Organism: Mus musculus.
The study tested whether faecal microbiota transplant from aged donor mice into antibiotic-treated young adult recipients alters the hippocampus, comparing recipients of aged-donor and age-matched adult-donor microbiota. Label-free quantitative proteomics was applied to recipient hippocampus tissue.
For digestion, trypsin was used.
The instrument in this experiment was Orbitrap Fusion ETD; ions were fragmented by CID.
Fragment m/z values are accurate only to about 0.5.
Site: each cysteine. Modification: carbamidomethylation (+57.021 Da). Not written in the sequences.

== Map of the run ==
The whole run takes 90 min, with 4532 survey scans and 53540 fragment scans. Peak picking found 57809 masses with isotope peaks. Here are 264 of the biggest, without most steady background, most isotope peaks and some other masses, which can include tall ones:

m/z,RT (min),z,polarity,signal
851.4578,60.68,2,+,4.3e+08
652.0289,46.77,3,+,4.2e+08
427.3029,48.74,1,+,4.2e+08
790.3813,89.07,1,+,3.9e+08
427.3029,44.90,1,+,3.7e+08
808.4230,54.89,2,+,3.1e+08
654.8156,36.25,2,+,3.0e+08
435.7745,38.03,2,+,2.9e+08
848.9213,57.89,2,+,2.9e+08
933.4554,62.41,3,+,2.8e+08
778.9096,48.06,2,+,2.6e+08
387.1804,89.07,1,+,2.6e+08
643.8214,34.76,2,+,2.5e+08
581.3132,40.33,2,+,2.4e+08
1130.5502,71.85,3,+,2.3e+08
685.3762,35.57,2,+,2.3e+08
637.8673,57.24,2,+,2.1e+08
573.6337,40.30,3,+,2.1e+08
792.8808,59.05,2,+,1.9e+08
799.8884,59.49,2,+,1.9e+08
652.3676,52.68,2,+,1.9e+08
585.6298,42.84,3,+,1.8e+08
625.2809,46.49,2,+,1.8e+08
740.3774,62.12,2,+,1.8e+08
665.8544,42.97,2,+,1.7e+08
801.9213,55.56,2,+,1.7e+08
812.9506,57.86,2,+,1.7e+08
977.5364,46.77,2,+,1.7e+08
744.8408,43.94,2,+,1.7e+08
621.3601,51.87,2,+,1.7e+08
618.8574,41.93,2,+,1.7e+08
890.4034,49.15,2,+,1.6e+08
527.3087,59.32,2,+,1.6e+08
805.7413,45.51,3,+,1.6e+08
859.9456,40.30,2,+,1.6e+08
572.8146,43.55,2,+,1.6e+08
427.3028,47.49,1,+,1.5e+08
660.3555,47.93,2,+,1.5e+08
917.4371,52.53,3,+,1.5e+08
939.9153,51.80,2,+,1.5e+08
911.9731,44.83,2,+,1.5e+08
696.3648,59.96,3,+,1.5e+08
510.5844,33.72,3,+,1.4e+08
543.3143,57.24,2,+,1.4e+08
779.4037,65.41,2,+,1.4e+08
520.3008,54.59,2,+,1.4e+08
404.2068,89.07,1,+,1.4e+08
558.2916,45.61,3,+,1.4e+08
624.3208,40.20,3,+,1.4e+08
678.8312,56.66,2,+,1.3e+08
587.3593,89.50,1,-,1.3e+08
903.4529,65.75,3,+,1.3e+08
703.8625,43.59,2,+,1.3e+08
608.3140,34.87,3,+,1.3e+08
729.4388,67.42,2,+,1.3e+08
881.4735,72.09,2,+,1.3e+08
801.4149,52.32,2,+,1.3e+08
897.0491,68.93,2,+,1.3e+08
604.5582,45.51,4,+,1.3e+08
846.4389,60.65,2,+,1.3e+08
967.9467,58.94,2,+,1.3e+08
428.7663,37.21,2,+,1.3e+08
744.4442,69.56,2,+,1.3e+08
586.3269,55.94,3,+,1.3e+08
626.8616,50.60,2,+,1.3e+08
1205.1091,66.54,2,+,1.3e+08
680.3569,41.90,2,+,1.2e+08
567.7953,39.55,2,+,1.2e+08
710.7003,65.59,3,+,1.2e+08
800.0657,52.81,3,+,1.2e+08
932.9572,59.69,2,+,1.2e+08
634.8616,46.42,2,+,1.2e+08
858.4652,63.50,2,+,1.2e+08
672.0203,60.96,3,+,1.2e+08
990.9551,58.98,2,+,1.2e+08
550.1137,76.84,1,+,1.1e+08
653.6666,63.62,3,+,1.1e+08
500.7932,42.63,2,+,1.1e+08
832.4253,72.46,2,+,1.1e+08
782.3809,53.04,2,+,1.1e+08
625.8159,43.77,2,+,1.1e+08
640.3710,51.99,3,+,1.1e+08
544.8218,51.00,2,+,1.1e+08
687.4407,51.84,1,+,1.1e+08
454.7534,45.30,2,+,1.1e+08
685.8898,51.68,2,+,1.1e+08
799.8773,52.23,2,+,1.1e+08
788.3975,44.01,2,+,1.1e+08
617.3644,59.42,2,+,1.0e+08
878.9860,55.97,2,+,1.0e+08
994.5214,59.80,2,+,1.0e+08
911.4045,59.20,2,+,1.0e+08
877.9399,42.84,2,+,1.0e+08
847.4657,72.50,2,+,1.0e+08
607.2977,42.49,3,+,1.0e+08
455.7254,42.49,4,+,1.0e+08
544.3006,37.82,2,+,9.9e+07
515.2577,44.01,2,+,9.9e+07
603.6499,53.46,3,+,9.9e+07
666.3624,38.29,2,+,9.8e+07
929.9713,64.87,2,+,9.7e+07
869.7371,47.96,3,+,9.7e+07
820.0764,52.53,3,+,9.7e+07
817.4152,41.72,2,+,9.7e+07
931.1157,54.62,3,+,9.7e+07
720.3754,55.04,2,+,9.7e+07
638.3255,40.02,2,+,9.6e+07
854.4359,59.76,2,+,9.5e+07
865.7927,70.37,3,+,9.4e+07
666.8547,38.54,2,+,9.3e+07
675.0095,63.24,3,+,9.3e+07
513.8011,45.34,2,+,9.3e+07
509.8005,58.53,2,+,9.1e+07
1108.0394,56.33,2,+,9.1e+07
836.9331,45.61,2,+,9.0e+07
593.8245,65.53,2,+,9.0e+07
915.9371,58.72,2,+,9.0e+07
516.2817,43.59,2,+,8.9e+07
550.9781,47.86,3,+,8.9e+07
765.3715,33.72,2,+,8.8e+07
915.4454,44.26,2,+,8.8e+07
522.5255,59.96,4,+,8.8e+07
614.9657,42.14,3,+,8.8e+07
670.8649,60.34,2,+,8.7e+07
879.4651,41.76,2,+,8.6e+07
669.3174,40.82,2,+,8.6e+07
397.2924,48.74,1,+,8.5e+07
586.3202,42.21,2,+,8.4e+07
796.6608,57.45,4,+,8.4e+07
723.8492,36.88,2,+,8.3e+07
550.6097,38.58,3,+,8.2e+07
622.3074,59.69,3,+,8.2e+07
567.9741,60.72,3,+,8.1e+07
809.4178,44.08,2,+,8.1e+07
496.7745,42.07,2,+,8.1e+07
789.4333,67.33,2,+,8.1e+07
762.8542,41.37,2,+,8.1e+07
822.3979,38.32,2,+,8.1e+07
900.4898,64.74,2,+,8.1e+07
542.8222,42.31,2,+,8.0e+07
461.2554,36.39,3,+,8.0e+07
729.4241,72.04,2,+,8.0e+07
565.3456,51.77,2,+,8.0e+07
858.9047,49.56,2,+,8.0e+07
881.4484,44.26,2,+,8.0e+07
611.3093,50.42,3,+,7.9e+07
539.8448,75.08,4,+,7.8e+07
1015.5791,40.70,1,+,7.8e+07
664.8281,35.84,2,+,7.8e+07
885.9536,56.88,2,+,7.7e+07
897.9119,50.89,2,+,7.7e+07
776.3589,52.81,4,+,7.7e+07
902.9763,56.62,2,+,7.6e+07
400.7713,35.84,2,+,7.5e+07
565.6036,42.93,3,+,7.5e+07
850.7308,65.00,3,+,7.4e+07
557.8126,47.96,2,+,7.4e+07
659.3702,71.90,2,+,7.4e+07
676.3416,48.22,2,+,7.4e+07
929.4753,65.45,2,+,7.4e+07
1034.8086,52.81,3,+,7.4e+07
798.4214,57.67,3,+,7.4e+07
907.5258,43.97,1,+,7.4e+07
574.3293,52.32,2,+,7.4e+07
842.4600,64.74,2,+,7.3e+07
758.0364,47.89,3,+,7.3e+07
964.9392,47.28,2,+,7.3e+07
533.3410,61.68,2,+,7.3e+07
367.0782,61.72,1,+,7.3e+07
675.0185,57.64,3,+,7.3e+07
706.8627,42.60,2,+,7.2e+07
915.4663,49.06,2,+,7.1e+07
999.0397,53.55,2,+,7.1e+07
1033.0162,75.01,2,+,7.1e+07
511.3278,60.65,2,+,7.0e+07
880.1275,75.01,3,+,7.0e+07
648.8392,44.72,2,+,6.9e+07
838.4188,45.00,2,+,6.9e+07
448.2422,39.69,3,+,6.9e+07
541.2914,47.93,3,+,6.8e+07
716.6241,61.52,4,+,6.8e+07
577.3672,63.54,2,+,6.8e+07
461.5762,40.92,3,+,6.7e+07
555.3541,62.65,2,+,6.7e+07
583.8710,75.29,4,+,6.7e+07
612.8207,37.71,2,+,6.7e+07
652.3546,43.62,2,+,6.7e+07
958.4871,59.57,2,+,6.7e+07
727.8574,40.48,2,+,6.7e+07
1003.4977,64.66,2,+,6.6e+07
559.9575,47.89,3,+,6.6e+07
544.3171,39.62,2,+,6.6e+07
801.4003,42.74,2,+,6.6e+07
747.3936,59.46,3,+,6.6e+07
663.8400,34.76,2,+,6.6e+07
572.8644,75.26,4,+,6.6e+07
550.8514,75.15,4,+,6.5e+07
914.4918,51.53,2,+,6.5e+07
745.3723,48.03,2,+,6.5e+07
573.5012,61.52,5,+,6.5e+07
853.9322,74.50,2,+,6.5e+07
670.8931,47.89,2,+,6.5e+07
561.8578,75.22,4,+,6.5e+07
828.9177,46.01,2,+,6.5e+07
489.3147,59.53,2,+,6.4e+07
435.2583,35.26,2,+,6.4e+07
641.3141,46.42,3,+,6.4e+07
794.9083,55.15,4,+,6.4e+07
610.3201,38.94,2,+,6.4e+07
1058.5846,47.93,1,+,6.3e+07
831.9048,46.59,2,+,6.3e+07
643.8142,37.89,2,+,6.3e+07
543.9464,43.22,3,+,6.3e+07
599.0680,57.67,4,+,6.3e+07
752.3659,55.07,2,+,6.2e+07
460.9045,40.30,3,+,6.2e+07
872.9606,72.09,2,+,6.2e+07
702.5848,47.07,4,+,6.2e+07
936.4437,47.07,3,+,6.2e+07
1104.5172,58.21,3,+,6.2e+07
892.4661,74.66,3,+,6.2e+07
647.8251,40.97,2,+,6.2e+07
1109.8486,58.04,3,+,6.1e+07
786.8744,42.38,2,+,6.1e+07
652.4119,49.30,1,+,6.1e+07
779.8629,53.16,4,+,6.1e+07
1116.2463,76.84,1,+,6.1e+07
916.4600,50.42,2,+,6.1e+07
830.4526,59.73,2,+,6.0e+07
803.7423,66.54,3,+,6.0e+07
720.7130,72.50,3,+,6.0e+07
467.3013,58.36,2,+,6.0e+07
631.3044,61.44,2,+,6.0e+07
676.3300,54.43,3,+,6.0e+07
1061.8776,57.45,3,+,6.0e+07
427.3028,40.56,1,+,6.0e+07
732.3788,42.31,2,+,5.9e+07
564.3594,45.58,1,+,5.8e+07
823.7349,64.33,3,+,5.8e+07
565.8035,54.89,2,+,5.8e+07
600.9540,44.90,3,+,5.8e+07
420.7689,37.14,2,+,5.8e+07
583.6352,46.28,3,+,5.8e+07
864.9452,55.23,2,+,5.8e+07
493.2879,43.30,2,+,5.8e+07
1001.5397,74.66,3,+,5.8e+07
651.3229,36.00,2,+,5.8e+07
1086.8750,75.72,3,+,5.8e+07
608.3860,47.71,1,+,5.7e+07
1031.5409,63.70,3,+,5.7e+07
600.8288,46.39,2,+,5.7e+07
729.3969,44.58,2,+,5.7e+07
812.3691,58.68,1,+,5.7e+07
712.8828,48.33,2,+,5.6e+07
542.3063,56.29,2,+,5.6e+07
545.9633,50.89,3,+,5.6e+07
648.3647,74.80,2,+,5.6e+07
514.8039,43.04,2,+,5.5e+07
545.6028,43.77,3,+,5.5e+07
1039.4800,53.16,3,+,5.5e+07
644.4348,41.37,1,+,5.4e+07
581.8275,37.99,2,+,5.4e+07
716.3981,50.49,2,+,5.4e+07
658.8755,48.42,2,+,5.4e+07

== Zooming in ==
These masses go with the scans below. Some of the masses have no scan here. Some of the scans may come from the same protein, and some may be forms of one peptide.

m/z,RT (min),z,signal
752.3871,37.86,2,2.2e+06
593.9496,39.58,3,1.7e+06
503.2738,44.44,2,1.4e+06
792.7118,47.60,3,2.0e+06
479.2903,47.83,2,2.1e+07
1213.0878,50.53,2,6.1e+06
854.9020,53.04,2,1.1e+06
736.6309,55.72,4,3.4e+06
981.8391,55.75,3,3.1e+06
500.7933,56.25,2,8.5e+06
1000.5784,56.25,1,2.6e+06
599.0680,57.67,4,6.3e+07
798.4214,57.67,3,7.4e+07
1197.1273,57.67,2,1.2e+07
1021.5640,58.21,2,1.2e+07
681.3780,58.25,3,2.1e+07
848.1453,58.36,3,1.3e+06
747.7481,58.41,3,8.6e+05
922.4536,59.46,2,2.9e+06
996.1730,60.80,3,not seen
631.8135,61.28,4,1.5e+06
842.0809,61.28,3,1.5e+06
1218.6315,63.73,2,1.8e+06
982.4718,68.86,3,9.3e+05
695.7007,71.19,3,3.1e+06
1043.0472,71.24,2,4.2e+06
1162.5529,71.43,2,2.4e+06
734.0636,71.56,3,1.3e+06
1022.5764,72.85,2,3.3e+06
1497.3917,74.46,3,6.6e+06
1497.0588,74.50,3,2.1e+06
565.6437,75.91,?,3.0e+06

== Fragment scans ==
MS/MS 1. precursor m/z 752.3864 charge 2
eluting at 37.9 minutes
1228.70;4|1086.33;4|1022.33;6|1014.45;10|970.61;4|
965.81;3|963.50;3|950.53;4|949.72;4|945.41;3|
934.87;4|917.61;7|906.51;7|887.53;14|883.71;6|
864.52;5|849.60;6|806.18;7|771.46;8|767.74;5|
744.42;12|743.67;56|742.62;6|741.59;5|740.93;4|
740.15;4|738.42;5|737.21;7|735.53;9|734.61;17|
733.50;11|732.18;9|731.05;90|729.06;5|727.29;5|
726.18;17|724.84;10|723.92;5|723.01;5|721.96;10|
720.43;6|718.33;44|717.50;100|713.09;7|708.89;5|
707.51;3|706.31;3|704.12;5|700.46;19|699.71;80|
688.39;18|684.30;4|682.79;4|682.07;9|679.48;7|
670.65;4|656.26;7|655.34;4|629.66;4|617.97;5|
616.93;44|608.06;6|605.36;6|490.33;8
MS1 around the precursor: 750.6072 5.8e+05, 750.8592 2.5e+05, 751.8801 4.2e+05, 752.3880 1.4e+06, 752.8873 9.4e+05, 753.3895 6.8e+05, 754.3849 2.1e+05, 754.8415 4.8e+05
Suggested sequence: [Carbamyl]-LDLRDDKDTIEK
Estimated probability: 0.70
From: Ras-related C3 botulinum toxin substrate 1 (Rac1, P63001) (or a close relative), if the peptide is right
Marked peaks: y4 490.33, y5 605.36, y10 2+ 616.93, b5 656.26, y6 733.50, precursor-H2O 2+ 743.67, b6 771.46, y8-H2O 945.41, y8 963.50, b8 1014.45, b10 1228.70

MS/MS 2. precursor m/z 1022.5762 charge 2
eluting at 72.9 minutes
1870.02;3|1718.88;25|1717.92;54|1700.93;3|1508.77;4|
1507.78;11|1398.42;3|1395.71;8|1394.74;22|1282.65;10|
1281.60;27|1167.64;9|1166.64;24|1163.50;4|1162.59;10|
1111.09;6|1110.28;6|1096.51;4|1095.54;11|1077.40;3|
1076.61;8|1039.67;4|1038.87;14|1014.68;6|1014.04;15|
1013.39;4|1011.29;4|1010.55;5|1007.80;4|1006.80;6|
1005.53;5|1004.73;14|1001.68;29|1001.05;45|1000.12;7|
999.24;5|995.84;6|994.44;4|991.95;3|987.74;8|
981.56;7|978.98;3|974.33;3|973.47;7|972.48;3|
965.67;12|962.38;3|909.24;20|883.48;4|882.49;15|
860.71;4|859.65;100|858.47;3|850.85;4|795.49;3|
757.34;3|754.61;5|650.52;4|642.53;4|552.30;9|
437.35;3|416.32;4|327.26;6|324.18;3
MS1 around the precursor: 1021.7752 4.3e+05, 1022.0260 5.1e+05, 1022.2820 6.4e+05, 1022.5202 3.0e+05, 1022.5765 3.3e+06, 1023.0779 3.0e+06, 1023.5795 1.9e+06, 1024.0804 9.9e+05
Suggested sequence: [Carbamyl]-AIVPILLDANVSTYDKIR
Estimated probability: 0.90
From: Syntaxin-binding protein 1 (Stxbp1, O08599)
Marked peaks: b3 327.26, y3 416.32, b6 650.52, y13 2+ 754.61, y6 795.49, y15 2+ 859.65, y7 882.49, y7 isotope 883.48, y16 2+ 909.24, y17 2+ 965.67, y8 981.56, y9 1095.54, y9 isotope 1096.51, b11 1162.59, b11 isotope 1163.50, y10 1166.64, y10 isotope 1167.64, y11 1281.60, y11 isotope 1282.65, y12 1394.74, y12 isotope 1395.71, y13 1507.78, y13 isotope 1508.77, y15-NH3 1700.93, y15 1717.92, y15 isotope 1718.88, b17 1870.02

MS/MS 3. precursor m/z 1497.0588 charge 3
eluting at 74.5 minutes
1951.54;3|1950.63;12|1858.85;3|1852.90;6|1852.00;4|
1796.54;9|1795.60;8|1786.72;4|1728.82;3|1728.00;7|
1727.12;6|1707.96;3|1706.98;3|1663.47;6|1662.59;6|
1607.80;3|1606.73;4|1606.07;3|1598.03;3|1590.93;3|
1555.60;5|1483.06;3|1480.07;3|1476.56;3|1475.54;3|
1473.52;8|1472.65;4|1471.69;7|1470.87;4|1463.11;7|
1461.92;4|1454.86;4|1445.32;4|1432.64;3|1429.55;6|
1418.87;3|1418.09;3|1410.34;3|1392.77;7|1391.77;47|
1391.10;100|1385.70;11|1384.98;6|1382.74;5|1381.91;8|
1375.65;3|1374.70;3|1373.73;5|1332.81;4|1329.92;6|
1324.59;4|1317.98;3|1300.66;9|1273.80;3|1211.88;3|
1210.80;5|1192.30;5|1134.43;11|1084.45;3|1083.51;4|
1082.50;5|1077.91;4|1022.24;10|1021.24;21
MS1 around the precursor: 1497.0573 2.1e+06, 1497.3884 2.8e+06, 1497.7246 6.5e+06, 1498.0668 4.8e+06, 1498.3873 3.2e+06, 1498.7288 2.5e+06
Suggested sequence: GFDPSSPVLHELTFQAMSYDLLPIENDVYKYETSGIGEAR
Estimated probability: 0.90
From: Syntaxin-binding protein 1 (Stxbp1, O08599)
Marked peaks: y18 2+ 1021.24, y10 1082.50, y20 2+ 1134.43, y34 3+ 1300.66, b25-H2O 2+ 1385.70, y37 3+ 1391.10, y31 2+ 1795.60, y32 2+ 1852.00

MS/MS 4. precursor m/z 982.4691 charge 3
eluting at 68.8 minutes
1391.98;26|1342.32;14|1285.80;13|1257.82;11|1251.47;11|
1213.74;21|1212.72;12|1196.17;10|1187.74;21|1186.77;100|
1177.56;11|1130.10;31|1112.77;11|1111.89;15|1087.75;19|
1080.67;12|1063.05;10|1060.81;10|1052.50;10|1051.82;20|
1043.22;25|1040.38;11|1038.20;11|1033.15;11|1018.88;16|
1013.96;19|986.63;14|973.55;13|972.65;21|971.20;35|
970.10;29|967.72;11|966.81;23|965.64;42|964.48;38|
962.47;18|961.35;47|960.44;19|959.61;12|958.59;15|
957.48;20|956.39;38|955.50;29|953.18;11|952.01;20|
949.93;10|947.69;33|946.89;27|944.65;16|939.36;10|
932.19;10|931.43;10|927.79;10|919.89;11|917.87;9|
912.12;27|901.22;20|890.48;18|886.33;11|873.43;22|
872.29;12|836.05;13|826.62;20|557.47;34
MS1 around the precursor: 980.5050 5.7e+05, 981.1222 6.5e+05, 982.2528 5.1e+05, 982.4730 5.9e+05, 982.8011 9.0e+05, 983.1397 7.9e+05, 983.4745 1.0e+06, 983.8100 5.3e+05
Suggested sequence: MLSSCCKMTDIMTEGITIVEDINKR
Estimated probability: 0.60
From: Syntaxin-binding protein 1 (Stxbp1, O08599), if the peptide is right
Marked peaks: y7 or b15 2+ 873.43, y17-H2O 2+ 965.64, y8 986.63, y18 2+ 1040.38, y9 1087.75, y11 1257.82

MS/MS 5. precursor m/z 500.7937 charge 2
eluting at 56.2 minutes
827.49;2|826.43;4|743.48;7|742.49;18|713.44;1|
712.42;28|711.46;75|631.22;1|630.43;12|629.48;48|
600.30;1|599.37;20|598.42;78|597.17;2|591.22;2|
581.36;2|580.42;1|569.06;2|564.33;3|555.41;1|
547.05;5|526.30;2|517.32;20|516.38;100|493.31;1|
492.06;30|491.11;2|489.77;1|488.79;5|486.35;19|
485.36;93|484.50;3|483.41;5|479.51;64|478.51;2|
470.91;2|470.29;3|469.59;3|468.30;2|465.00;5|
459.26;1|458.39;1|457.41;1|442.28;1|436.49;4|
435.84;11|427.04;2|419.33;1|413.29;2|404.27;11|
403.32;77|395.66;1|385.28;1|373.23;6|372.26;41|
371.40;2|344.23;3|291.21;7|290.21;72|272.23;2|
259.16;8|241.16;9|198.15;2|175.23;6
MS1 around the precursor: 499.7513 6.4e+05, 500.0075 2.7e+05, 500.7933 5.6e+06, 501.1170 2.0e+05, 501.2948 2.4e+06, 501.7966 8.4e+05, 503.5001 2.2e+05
Suggested sequence: [Carbamyl]-SQLLILDR
Estimated probability: 0.90
From: Syntaxin-binding protein 1 (Stxbp1, O08599) (or a close relative)
Marked peaks: y1 175.23, b2-H2O 241.16, b2 259.16, y2 290.21, a3 344.23, b3 372.26, b3 isotope 373.23, y3 403.32, y3 isotope 404.27, y7 2+ 435.84, b4 485.36, b4 isotope 486.35, precursor-H2O 2+ 492.06, y4 516.38, y4 isotope 517.32, b5 598.42, b5 isotope 599.37, y5 629.48, y5 isotope 630.43, b6 711.46, b6 isotope 712.42, y6 742.49, y6 isotope 743.48, b7 826.43, b7 isotope 827.49

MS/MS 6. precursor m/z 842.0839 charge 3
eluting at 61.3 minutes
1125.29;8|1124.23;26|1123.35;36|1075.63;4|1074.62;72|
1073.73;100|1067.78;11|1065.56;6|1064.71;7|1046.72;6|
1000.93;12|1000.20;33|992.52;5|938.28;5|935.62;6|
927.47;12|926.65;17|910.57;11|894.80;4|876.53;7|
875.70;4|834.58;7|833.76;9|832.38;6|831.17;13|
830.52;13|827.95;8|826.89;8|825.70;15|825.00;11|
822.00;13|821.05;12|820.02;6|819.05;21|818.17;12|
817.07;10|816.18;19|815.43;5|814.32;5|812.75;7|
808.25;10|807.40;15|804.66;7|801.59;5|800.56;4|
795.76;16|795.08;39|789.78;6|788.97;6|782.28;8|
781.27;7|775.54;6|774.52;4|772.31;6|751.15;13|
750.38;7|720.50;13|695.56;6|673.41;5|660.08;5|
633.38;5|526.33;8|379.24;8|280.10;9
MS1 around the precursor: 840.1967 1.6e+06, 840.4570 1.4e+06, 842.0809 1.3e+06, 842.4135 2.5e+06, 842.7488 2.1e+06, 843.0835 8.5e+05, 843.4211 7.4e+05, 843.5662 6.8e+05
Suggested sequence: AAHVFFTDSCPDALFNELVKSR
Estimated probability: 0.90
From: Syntaxin-binding protein 1 (Stxbp1, O08599)
Marked peaks: b3 280.10, b4 379.24, b5 526.33, b6 673.41, b7 774.52, y20 3+ 795.08, y16 2+ 926.65, y8 992.52, y17 2+ 1000.20, y18 2+ 1073.73, y19 2+ 1123.35

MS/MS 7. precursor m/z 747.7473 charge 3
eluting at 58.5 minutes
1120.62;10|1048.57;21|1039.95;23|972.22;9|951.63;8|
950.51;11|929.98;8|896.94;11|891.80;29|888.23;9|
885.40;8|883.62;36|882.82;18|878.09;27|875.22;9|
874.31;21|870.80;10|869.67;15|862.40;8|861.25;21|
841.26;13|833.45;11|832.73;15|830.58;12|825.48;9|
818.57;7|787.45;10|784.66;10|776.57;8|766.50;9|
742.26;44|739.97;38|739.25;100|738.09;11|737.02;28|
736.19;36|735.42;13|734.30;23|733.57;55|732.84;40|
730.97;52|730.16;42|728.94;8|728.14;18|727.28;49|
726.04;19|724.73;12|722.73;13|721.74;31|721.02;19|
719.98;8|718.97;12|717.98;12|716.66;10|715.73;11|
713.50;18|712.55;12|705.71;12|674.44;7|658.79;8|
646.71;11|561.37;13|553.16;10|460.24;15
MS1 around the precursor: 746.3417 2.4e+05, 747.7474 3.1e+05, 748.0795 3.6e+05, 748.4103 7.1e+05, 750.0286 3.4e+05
Suggested sequence: [Carbamyl]-RREPLPSLEAVYLITPSEK
Estimated probability: 0.30
From: Syntaxin-binding protein 1 (Stxbp1, O08599), if the peptide is right
Marked peaks: y4 460.24, y5 or b9 2+ 561.37, y6 674.44, b13 2+ 784.66, y7 787.45, y15 2+ 830.58, b14 2+ 841.26, b15 2+ 891.80, y8 950.51, y8 isotope 951.63, y10 1120.62

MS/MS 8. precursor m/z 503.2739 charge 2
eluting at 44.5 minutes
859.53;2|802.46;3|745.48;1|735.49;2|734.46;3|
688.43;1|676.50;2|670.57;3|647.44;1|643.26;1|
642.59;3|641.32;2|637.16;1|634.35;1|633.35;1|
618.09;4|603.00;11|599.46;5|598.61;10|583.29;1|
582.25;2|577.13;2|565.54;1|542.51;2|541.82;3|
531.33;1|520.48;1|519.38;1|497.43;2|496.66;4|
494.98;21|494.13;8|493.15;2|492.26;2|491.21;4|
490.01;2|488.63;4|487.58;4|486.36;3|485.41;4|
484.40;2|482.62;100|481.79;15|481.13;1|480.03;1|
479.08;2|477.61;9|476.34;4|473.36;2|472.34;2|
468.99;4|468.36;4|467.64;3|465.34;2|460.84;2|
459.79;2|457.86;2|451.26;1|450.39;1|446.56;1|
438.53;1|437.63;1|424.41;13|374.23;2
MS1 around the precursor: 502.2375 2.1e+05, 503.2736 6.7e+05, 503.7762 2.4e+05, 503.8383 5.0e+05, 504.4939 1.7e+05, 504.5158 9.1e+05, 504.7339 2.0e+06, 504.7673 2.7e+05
Suggested sequence: [Carbamyl]-DLSQMLKK
Estimated probability: 0.70
From: Syntaxin-binding protein 1 (Stxbp1, O08599), if the peptide is right
Marked peaks: y7 2+ 424.41, precursor-H2O 2+ 494.13, y6 734.46, y6 isotope 735.49

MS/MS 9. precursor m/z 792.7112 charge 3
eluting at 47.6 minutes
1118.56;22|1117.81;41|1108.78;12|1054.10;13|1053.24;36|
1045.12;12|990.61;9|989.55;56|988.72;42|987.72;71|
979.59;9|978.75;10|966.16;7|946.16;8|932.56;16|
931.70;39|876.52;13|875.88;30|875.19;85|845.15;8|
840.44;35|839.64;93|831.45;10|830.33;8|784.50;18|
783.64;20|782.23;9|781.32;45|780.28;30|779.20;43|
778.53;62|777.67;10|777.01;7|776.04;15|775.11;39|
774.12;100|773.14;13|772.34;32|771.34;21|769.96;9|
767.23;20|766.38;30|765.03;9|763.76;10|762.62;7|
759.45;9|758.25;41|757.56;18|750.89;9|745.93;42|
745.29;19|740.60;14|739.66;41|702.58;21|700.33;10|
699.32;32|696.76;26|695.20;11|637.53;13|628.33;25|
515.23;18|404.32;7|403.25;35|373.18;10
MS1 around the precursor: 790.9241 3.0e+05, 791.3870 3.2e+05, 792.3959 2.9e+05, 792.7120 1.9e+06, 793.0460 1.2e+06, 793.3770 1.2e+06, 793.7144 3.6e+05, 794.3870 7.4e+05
Suggested sequence: [Carbamyl]-VEQDLAMGTDAEGEKIKDPMR
Estimated probability: 0.85
From: Syntaxin-binding protein 1 (Stxbp1, O08599)
Marked peaks: y3 403.25, y3 isotope 404.32, b4 515.23, y11 2+ 637.53, y12 2+ 695.20, b6 699.32, b6 isotope 700.33, y19 3+ 702.58, b14 2+ or y13 2+ 745.29, y14 2+ 774.12, b7 830.33, y15 2+ 839.64, y16 2+ 875.19, y17 2+ 931.70, b18 2+ 987.72, y19 2+ 1053.24, y20 2+ 1117.81

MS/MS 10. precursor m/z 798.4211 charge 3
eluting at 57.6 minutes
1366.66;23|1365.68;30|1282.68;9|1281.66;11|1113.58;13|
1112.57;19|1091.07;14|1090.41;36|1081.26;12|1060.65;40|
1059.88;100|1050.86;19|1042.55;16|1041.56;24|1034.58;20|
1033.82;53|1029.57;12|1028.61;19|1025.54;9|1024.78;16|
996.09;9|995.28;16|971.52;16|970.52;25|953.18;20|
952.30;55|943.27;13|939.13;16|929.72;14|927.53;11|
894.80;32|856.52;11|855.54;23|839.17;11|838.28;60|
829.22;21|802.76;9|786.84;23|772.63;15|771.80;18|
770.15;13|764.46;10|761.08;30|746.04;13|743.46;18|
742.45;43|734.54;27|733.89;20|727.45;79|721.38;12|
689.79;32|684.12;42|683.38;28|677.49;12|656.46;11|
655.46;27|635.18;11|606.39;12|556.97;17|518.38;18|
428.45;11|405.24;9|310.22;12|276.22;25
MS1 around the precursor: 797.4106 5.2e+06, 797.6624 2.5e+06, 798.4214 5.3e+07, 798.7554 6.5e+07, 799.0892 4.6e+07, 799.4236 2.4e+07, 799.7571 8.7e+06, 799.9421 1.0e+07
Suggested sequence: LTLYDIAHTPGVAADLSHIETR
Estimated probability: 0.99
From: Malate dehydrogenase, mitochondrial (Mdh2, P08249)
Marked peaks: y2 276.22, b3-H2O 310.22, y3 405.24, y7 2+ 428.45, y4 518.38, y10 2+ 556.97, b5 or y11 2+ 606.39, y12 2+ or y18 3+ 635.18, y5 655.46, y5 isotope 656.46, y13 2+ 683.38, y19 3+ 689.79, y20 3+ 727.45, y14 2+ 733.89, y6 742.45, y6 isotope 743.46, b15-H2O 2+ or y21 3+ 761.08, b15 2+ 770.15, y15 2+ 802.76, y16 2+ 838.28, y7 855.54, y7 isotope 856.52, y17 2+ 894.80, b8 927.53, b18-H2O 2+ 929.72, y18 2+ 952.30, y8 970.52, y8 isotope 971.52, b19 2+ 995.28, b9 1028.61, b9 isotope 1029.57, y19 2+ 1033.82, y9 1041.56, y9 isotope 1042.55, b20 2+ 1059.88, y20-H2O 2+ 1081.26, y20 2+ 1090.41, y10 1112.57, y10 isotope 1113.58, b12 1281.66, b12 isotope 1282.68, y13 1365.68, y13 isotope 1366.66

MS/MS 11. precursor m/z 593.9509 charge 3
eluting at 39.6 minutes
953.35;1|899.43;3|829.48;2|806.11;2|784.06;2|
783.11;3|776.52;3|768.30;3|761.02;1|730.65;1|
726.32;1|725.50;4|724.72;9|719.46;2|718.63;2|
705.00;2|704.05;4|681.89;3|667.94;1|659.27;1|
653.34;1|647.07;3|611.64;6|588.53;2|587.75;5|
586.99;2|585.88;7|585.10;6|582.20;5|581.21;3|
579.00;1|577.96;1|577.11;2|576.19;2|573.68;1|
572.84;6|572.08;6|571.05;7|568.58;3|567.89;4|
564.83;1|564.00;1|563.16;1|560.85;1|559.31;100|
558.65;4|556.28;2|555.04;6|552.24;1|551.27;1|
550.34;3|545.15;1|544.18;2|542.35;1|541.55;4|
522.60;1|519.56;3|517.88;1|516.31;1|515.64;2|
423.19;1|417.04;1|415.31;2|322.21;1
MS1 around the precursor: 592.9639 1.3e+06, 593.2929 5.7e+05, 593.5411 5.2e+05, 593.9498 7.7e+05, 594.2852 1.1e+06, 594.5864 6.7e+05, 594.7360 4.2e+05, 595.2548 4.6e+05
Suggested sequence: VGGEFFFDPQPTDAPR
Estimated probability: 0.30
From: Oxidoreductase NAD-binding domain-containing protein 1 (Oxnad1, Q8VE38), if the peptide is right
Marked peaks: y5 559.31, b8 899.43

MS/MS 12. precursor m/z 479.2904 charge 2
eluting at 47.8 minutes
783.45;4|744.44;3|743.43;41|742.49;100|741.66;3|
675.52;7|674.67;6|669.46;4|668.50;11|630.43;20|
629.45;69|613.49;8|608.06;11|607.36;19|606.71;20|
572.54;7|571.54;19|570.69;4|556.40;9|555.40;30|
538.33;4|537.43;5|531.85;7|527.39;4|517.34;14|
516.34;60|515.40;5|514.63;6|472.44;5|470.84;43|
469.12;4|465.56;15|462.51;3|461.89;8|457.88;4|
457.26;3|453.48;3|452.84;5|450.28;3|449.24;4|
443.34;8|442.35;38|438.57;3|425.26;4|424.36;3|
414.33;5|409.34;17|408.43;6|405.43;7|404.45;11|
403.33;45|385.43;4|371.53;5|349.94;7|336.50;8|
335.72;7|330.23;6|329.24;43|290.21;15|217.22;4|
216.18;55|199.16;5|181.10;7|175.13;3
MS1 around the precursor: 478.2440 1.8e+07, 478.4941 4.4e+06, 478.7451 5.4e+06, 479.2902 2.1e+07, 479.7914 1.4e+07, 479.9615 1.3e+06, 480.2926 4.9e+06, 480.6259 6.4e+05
Relative to scan 5, this peptide measures about 43.01 Da lighter. The peaks in common include that scan's y1, y2, y3, y4, y5 and y6. Shifted by that mass: that scan's b2 to 216.18, b3 to 329.24, b4 to 442.35, b5 to 555.40, b6 to 668.50.
Suggested sequence: SQLLILDR
Estimated probability: 0.99
From: Syntaxin-binding protein 1 (Stxbp1, O08599) (or a close relative)
Marked peaks: y1 175.13, b2-NH3 199.16, b2 216.18, y2 290.21, b3 329.24, y3 403.33, y3 isotope 404.45, a4 414.33, b4-H2O 424.36, b4-NH3 425.26, b4 442.35, b4 isotope 443.34, y4 516.34, y4 isotope 517.34, a5 527.39, b5-H2O 537.43, b5 555.40, b5 isotope 556.40, y5 629.45, y5 isotope 630.43, b6 668.50, b6 isotope 669.46, y6 742.49, y6 isotope 743.43, b7 783.45

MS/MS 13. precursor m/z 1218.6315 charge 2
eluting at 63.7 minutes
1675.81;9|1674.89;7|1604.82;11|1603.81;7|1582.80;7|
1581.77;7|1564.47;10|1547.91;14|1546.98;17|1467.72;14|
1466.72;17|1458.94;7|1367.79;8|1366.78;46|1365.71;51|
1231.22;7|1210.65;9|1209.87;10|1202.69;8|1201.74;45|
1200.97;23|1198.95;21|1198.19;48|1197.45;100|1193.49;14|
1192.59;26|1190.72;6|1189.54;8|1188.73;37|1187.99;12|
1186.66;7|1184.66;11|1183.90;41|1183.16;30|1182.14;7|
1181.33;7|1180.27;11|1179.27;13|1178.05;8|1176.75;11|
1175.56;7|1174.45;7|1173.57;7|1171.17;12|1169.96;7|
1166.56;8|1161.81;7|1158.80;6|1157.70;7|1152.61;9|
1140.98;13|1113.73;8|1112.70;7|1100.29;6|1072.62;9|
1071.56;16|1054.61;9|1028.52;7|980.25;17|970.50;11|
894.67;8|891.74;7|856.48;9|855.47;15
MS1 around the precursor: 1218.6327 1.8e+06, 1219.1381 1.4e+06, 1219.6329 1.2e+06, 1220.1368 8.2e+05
Suggested sequence: [Carbamyl]-LTLYDIAHTPGVAADLSHIETR
Estimated probability: 0.30
From: Malate dehydrogenase, mitochondrial (Mdh2, P08249), if the peptide is right
Marked peaks: y7 855.47, y7 isotope 856.48, y17 2+ 894.67, y8 or b8 970.50, b9 1071.56, b9 isotope 1072.62, y10 1112.70, precursor-H2O 2+ 1209.87, y13 1365.71, y13 isotope 1366.78, y14 or b14 1466.72, b15 1581.77, b15 isotope 1582.80, y15 1603.81, y16 1674.89

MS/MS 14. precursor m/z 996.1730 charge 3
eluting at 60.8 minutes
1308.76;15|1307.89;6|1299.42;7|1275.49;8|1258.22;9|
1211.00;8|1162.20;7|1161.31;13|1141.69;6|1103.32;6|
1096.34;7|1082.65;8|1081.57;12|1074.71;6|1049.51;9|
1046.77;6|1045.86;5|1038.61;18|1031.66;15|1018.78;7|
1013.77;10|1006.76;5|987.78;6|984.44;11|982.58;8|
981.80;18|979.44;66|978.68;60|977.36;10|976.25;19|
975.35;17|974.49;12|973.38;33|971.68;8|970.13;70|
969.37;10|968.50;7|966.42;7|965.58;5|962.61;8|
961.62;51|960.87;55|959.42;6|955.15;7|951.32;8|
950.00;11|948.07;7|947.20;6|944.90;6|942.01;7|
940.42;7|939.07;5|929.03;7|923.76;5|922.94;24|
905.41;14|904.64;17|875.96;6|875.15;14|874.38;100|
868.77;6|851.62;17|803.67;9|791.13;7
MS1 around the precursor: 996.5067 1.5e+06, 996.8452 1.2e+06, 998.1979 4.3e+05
Suggested sequence: no reliable match

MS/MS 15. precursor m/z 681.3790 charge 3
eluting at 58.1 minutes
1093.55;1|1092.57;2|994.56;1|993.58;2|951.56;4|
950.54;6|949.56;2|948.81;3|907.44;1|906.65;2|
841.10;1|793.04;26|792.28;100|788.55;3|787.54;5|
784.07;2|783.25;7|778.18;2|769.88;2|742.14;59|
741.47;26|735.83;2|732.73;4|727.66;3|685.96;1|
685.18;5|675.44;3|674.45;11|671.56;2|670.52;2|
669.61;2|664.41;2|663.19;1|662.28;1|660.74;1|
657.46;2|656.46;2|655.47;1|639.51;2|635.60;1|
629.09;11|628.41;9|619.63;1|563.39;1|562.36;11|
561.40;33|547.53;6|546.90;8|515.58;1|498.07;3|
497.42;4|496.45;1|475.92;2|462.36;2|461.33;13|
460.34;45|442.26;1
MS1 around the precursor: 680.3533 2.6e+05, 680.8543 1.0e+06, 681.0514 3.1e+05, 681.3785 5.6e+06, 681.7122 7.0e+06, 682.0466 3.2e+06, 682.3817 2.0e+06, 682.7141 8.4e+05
Suggested sequence: REPLPSLEAVYLITPSEK
Estimated probability: 0.99
From: Syntaxin-binding protein 1 (Stxbp1, O08599)
Marked peaks: y4 460.34, y4 isotope 461.33, b9 2+ 497.42, b10 2+ 546.90, y5 561.40, y5 isotope 562.36, b11 2+ 628.41, y6 674.45, y6 isotope 675.44, b12 2+ 685.18, b13 2+ 741.47, y7 787.54, y7 isotope 788.55, b14 2+ 792.28, b17 2+ 948.81, y8 950.54, y8 isotope 951.56

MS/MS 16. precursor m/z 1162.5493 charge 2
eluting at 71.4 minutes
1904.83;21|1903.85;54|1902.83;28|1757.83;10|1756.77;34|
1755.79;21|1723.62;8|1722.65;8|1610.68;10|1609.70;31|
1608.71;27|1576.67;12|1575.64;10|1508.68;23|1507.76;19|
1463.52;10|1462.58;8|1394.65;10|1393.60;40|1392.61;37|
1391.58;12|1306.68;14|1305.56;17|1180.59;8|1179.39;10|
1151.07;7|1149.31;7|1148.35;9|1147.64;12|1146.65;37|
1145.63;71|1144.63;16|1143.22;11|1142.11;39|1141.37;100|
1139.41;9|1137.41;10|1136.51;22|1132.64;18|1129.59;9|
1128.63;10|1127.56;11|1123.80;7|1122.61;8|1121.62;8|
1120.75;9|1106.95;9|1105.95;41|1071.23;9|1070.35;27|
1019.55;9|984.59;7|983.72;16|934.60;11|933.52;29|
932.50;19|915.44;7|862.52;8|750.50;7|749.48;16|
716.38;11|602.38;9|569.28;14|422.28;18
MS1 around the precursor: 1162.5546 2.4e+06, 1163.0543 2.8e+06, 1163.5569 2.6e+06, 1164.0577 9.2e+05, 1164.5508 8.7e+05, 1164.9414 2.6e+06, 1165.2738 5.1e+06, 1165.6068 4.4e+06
Suggested sequence: [Carbamyl]-AAHVFFTDSCPDALFNELVK
Estimated probability: 0.75
From: Syntaxin-binding protein 1 (Stxbp1, O08599), if the peptide is right
Marked peaks: b4 422.28, b5 569.28, y5 602.38, b6 716.38, y6 749.48, y6 isotope 750.50, y7 862.52, b8 932.50, y8 933.52, y8 isotope 934.60, b9 1019.55, y19 2+ 1105.95, y10-H2O 1127.56, y10-H2O isotope 1128.63, y10 1145.63, y10 isotope 1146.65, b10 1179.39, b10 isotope 1180.59, y11 1305.56, y11 isotope 1306.68, b12 1391.58, y12 1392.61, y12 isotope 1393.60, b13 1462.58, y13 1507.76, b14 1575.64, y14 1608.71, y14 isotope 1609.70, b15 1722.65, b15 isotope 1723.62, y15 1755.79, y16 1902.83

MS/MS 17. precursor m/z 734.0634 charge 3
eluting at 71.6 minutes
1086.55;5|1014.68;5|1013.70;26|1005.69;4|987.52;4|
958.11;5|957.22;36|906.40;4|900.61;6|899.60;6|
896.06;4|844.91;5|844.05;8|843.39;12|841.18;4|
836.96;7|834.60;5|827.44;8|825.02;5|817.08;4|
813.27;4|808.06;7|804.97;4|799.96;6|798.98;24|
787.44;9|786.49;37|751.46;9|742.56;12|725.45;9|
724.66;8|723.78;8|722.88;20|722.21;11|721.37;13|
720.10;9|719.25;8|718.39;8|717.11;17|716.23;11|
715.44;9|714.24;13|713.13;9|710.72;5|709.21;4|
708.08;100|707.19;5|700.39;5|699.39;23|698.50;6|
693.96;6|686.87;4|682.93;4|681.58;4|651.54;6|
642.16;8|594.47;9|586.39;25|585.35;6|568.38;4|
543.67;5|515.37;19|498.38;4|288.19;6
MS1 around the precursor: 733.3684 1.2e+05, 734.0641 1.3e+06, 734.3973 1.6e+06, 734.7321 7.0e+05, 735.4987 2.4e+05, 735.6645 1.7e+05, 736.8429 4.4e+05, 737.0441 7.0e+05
Suggested sequence: [Carbamyl]-GIKNELECVTNISLANIIR
Estimated probability: 0.70
From: Actin-binding protein WASF1 (Wasf1, Q8R5H6), if the peptide is right
Marked peaks: y2 288.19, y4 515.37, b5 585.35, y5 586.39, b10 2+ 594.47, b11 2+ 651.54, b6 698.50, y6 699.39, y6 isotope 700.39, b12 2+ 708.08, b13-H2O 2+ 742.56, b13 2+ 751.46, y7 786.49, y7 isotope 787.44, b14-H2O 2+ 798.98, b14 2+ 808.06, b7 827.44, b15 2+ 843.39, y8 899.60, b16 2+ 900.61, b17 2+ 957.22, b8 987.52, y9 or b18 2+ 1013.70, b9 1086.55

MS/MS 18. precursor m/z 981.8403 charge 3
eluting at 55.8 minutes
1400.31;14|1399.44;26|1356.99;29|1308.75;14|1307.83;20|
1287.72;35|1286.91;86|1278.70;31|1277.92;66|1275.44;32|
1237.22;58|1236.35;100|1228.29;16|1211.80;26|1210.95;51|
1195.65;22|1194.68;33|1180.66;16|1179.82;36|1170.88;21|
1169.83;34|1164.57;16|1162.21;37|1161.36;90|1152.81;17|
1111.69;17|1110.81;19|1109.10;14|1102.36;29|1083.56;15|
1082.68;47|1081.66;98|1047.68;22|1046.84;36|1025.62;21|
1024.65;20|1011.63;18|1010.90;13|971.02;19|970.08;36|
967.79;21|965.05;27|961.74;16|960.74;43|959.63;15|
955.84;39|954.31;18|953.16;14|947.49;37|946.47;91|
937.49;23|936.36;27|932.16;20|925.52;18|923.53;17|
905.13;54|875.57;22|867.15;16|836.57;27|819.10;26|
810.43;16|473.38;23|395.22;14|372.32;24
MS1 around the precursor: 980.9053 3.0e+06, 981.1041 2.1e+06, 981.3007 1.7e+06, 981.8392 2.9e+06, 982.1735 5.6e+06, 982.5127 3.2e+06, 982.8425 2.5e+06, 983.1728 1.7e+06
Suggested sequence: CAYEVTQANGKWEVLIGSTHILTPQK
Estimated probability: 0.99
From: Syntaxin-binding protein 1 (Stxbp1, O08599)
Marked peaks: y3 372.32, b3 395.22, y4 473.38, b14 2+ 819.10, y7 836.57, b15 2+ 875.57, y24 3+ 905.13, y16 2+ 925.52, b16 2+ 932.16, y17 2+ 954.31, b17 2+ 960.74, y18 2+ 1010.90, y9 1024.65, y19 2+ 1046.84, y10 1081.66, y10 isotope 1082.68, y20 2+ 1110.81, y21 2+ 1161.36, b21 2+ 1179.82, y11 1194.68, y11 isotope 1195.65, y22 2+ 1210.95, b22 2+ 1236.35, y23 2+ 1275.44, b23 2+ 1286.91, y12 1307.83, y12 isotope 1308.75, y24 2+ 1356.99, b25 2+ 1399.44

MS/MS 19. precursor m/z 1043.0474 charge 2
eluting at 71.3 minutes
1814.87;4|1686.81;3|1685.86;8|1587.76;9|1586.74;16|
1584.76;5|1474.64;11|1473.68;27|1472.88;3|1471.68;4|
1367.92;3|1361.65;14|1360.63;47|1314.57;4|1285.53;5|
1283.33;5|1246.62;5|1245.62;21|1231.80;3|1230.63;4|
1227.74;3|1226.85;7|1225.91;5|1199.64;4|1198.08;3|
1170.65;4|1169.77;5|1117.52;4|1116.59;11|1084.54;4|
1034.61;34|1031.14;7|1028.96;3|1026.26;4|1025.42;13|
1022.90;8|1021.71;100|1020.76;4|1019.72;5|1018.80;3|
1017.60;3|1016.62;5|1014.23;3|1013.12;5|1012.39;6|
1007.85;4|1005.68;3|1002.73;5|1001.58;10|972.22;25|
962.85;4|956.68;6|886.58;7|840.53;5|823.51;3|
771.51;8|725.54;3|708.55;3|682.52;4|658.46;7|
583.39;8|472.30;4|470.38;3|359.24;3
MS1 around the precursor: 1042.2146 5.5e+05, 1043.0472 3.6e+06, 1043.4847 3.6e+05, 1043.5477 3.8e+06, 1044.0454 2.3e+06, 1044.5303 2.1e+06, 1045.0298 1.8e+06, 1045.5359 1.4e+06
Suggested sequence: [Carbamyl]-VKEVLLDEDDDLWIALR
Estimated probability: 0.90
From: Syntaxin-binding protein 1 (Stxbp1, O08599)
Marked peaks: y3 359.24, y4 472.30, y5 658.46, b6-NH3 708.55, b6 725.54, y6 771.51, b7-NH3 823.51, b7 840.53, y7 886.58, y16 2+ 972.22, y8 1001.58, y8 isotope 1002.73, b9 1084.54, y9 1116.59, y9 isotope 1117.52, b10 1199.64, y10 1245.62, y10 isotope 1246.62, b11 1314.57, y11 1360.63, y11 isotope 1361.65, y12 1473.68, y12 isotope 1474.64, y13 1586.74, y13 isotope 1587.76, y14 1685.86, y14 isotope 1686.81, y15 1814.87

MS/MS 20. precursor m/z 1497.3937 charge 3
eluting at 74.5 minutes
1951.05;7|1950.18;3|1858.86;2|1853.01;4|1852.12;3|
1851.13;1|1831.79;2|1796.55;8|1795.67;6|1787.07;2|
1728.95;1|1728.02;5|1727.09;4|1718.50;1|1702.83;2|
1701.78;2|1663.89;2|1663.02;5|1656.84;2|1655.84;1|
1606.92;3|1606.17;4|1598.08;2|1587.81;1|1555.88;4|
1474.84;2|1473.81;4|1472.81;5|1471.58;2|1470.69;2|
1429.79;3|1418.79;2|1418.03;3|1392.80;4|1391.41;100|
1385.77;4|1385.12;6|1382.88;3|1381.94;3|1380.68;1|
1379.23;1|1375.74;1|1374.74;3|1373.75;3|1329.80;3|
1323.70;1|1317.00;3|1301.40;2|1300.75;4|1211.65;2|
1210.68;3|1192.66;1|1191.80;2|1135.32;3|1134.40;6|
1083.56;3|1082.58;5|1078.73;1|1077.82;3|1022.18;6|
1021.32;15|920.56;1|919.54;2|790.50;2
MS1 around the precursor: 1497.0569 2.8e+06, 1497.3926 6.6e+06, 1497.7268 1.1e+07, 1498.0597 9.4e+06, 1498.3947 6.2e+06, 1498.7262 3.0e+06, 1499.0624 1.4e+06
Relative to scan 3, this peptide measures about 1.00 Da heavier. Recurring here: scan 3's y10, y18 2+ and y37 3+.
Suggested sequence: GFDPSSPVLHELTFQAMSYDLLPIEN[Deamidated]DVYKYETSGIGEAR
Estimated probability: 0.55
Could also be: GFDPSSPVLHELTFQAMSYDLLPIENDVYKYETSGIGEAR via the M+1 peak (0.15); GFDPSSPVLHELTFQ[Deamidated]AMSYDLLPIENDVYKYETSGIGEAR (0.10)
From: Syntaxin-binding protein 1 (Stxbp1, O08599)
Marked peaks for the first candidate: y8 790.50, y18 2+ 1021.32, y10 1082.58, y10 isotope 1083.56, y11 1210.68, y11 isotope 1211.65, y12 1373.75, y12 isotope 1374.74, y24 2+ 1382.88, y37 3+ 1391.41, y13 1472.81, y13 isotope 1473.81, y27 2+ 1555.88, b15 1655.84, y29 2+ 1663.02

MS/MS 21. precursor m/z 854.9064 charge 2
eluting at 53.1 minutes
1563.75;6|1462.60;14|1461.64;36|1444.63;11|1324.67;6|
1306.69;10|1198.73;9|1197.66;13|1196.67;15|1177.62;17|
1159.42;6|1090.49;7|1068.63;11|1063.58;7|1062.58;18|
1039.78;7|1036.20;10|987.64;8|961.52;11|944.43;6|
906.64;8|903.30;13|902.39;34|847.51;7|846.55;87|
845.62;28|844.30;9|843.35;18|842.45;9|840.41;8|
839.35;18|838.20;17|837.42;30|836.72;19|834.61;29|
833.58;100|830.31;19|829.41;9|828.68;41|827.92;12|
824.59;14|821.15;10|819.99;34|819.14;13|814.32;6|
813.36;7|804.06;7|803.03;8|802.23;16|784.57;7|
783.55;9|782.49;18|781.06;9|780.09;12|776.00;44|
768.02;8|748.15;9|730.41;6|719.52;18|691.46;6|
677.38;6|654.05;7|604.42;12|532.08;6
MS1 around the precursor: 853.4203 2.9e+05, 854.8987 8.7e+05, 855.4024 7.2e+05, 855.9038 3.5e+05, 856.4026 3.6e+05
Suggested sequence: [Carbamyl]-DIMEDTIEDKLDTK
Estimated probability: 0.85
From: Syntaxin-binding protein 1 (Stxbp1, O08599)
Marked peaks: y5 604.42, y11 2+ 654.05, y6 or y12 2+ 719.52, b6-H2O 730.41, b6 748.15, y13 2+ 776.00, b7-H2O 843.35, b7-H2O isotope 844.30, y8-NH3 944.43, y8 961.52, y9 1062.58, y9 isotope 1063.58, y10-H2O 1159.42, y10 1177.62, y11 1306.69, b12-NH3 1444.63, b12 1461.64, b12 isotope 1462.60

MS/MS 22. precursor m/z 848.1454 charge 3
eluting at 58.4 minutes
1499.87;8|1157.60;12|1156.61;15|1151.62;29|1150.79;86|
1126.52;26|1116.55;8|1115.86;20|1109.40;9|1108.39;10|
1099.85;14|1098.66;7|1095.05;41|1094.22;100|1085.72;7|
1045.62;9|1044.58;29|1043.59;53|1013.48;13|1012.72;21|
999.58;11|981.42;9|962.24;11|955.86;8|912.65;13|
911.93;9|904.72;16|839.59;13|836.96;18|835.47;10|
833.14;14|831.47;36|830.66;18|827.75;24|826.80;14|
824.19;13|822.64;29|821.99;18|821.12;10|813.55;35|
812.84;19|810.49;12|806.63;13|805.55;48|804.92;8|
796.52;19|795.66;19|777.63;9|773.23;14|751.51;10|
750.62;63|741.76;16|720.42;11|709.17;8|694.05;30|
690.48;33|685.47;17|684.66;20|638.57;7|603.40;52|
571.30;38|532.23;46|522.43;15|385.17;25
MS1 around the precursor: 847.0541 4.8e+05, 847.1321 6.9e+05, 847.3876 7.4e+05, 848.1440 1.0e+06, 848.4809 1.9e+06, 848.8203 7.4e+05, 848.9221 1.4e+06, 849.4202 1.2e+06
Suggested sequence: [Carbamyl]-VNVPVIGGHAGKTIIPLISQCTPK
Estimated probability: 0.30
From: Malate dehydrogenase, mitochondrial (Mdh2, P08249), if the peptide is right
Marked peaks: y9 2+ 522.43, b14 2+ 694.05, y6 720.42, b15 2+ 750.62, b18 2+ 911.93, b19 2+ 955.86, y9 1043.59, y21 2+ 1094.22, b21 2+ 1099.85, y10 1156.61, y10 isotope 1157.60, b15 1499.87

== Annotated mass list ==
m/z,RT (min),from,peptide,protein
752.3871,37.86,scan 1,[Carbamyl]-LDLRDDKDTIEK (uncertain),"Rac1 (or a close relative), if the peptide is right"
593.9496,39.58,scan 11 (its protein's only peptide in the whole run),VGGEFFFDPQPTDAPR (only a guess),"Oxnad1, if the peptide is right (rests on one peptide)"
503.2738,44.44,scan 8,[Carbamyl]-DLSQMLKK (uncertain),"Stxbp1, if the peptide is right"
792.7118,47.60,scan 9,[Carbamyl]-VEQDLAMGTDAEGEKIKDPMR,Stxbp1
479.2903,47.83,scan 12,SQLLILDR,Stxbp1 (or a close relative)
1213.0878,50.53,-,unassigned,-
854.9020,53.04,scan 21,[Carbamyl]-DIMEDTIEDKLDTK,Stxbp1
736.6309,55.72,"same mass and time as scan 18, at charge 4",CAYEVTQANGKWEVLIGSTHILTPQK,Stxbp1
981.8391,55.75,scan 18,CAYEVTQANGKWEVLIGSTHILTPQK,Stxbp1
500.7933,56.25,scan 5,[Carbamyl]-SQLLILDR,Stxbp1 (or a close relative)
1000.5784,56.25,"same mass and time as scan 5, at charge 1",[Carbamyl]-SQLLILDR,Stxbp1 (or a close relative)
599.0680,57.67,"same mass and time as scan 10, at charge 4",LTLYDIAHTPGVAADLSHIETR,Mdh2
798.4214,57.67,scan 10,LTLYDIAHTPGVAADLSHIETR,Mdh2
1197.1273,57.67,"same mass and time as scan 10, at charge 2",LTLYDIAHTPGVAADLSHIETR,Mdh2
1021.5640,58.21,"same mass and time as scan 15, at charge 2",REPLPSLEAVYLITPSEK,Stxbp1
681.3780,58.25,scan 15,REPLPSLEAVYLITPSEK,Stxbp1
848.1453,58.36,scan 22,[Carbamyl]-VNVPVIGGHAGKTIIPLISQCTPK (only a guess),"Mdh2, if the peptide is right"
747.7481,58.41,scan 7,[Carbamyl]-RREPLPSLEAVYLITPSEK (only a guess),"Stxbp1, if the peptide is right"
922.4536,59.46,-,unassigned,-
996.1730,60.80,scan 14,unassigned,-
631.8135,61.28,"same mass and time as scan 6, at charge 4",AAHVFFTDSCPDALFNELVKSR,Stxbp1
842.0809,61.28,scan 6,AAHVFFTDSCPDALFNELVKSR,Stxbp1
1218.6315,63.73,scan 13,[Carbamyl]-LTLYDIAHTPGVAADLSHIETR (only a guess),"Mdh2, if the peptide is right"
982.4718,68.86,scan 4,MLSSCCKMTDIMTEGITIVEDINKR (uncertain),"Stxbp1, if the peptide is right"
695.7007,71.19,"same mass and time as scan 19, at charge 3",[Carbamyl]-VKEVLLDEDDDLWIALR,Stxbp1
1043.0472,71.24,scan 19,[Carbamyl]-VKEVLLDEDDDLWIALR,Stxbp1
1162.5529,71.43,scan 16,[Carbamyl]-AAHVFFTDSCPDALFNELVK (uncertain),"Stxbp1, if the peptide is right"
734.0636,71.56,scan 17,[Carbamyl]-GIKNELECVTNISLANIIR (uncertain),"Wasf1, if the peptide is right"
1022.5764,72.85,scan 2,[Carbamyl]-AIVPILLDANVSTYDKIR,Stxbp1
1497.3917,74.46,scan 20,GFDPSSPVLHELTFQAMSYDLLPIEN[Deamidated]DVYKYETSGIGEAR (modification uncertain),Stxbp1
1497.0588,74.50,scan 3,GFDPSSPVLHELTFQAMSYDLLPIENDVYKYETSGIGEAR,Stxbp1
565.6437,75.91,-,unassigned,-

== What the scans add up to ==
- Scans 2, 3, 5, 6, 9, 12, 15, 18, 19, 20 and 21: 9 peptides of Syntaxin-binding protein 1 (Stxbp1, O08599). These scans cover residues 65-82, 101-122, 228-292, 368-406, 484-497 and 552-577 of its 594 residues. 1 of the peptides could also come from a close relative. Scans 4, 7, 8 and 16 may belong here too.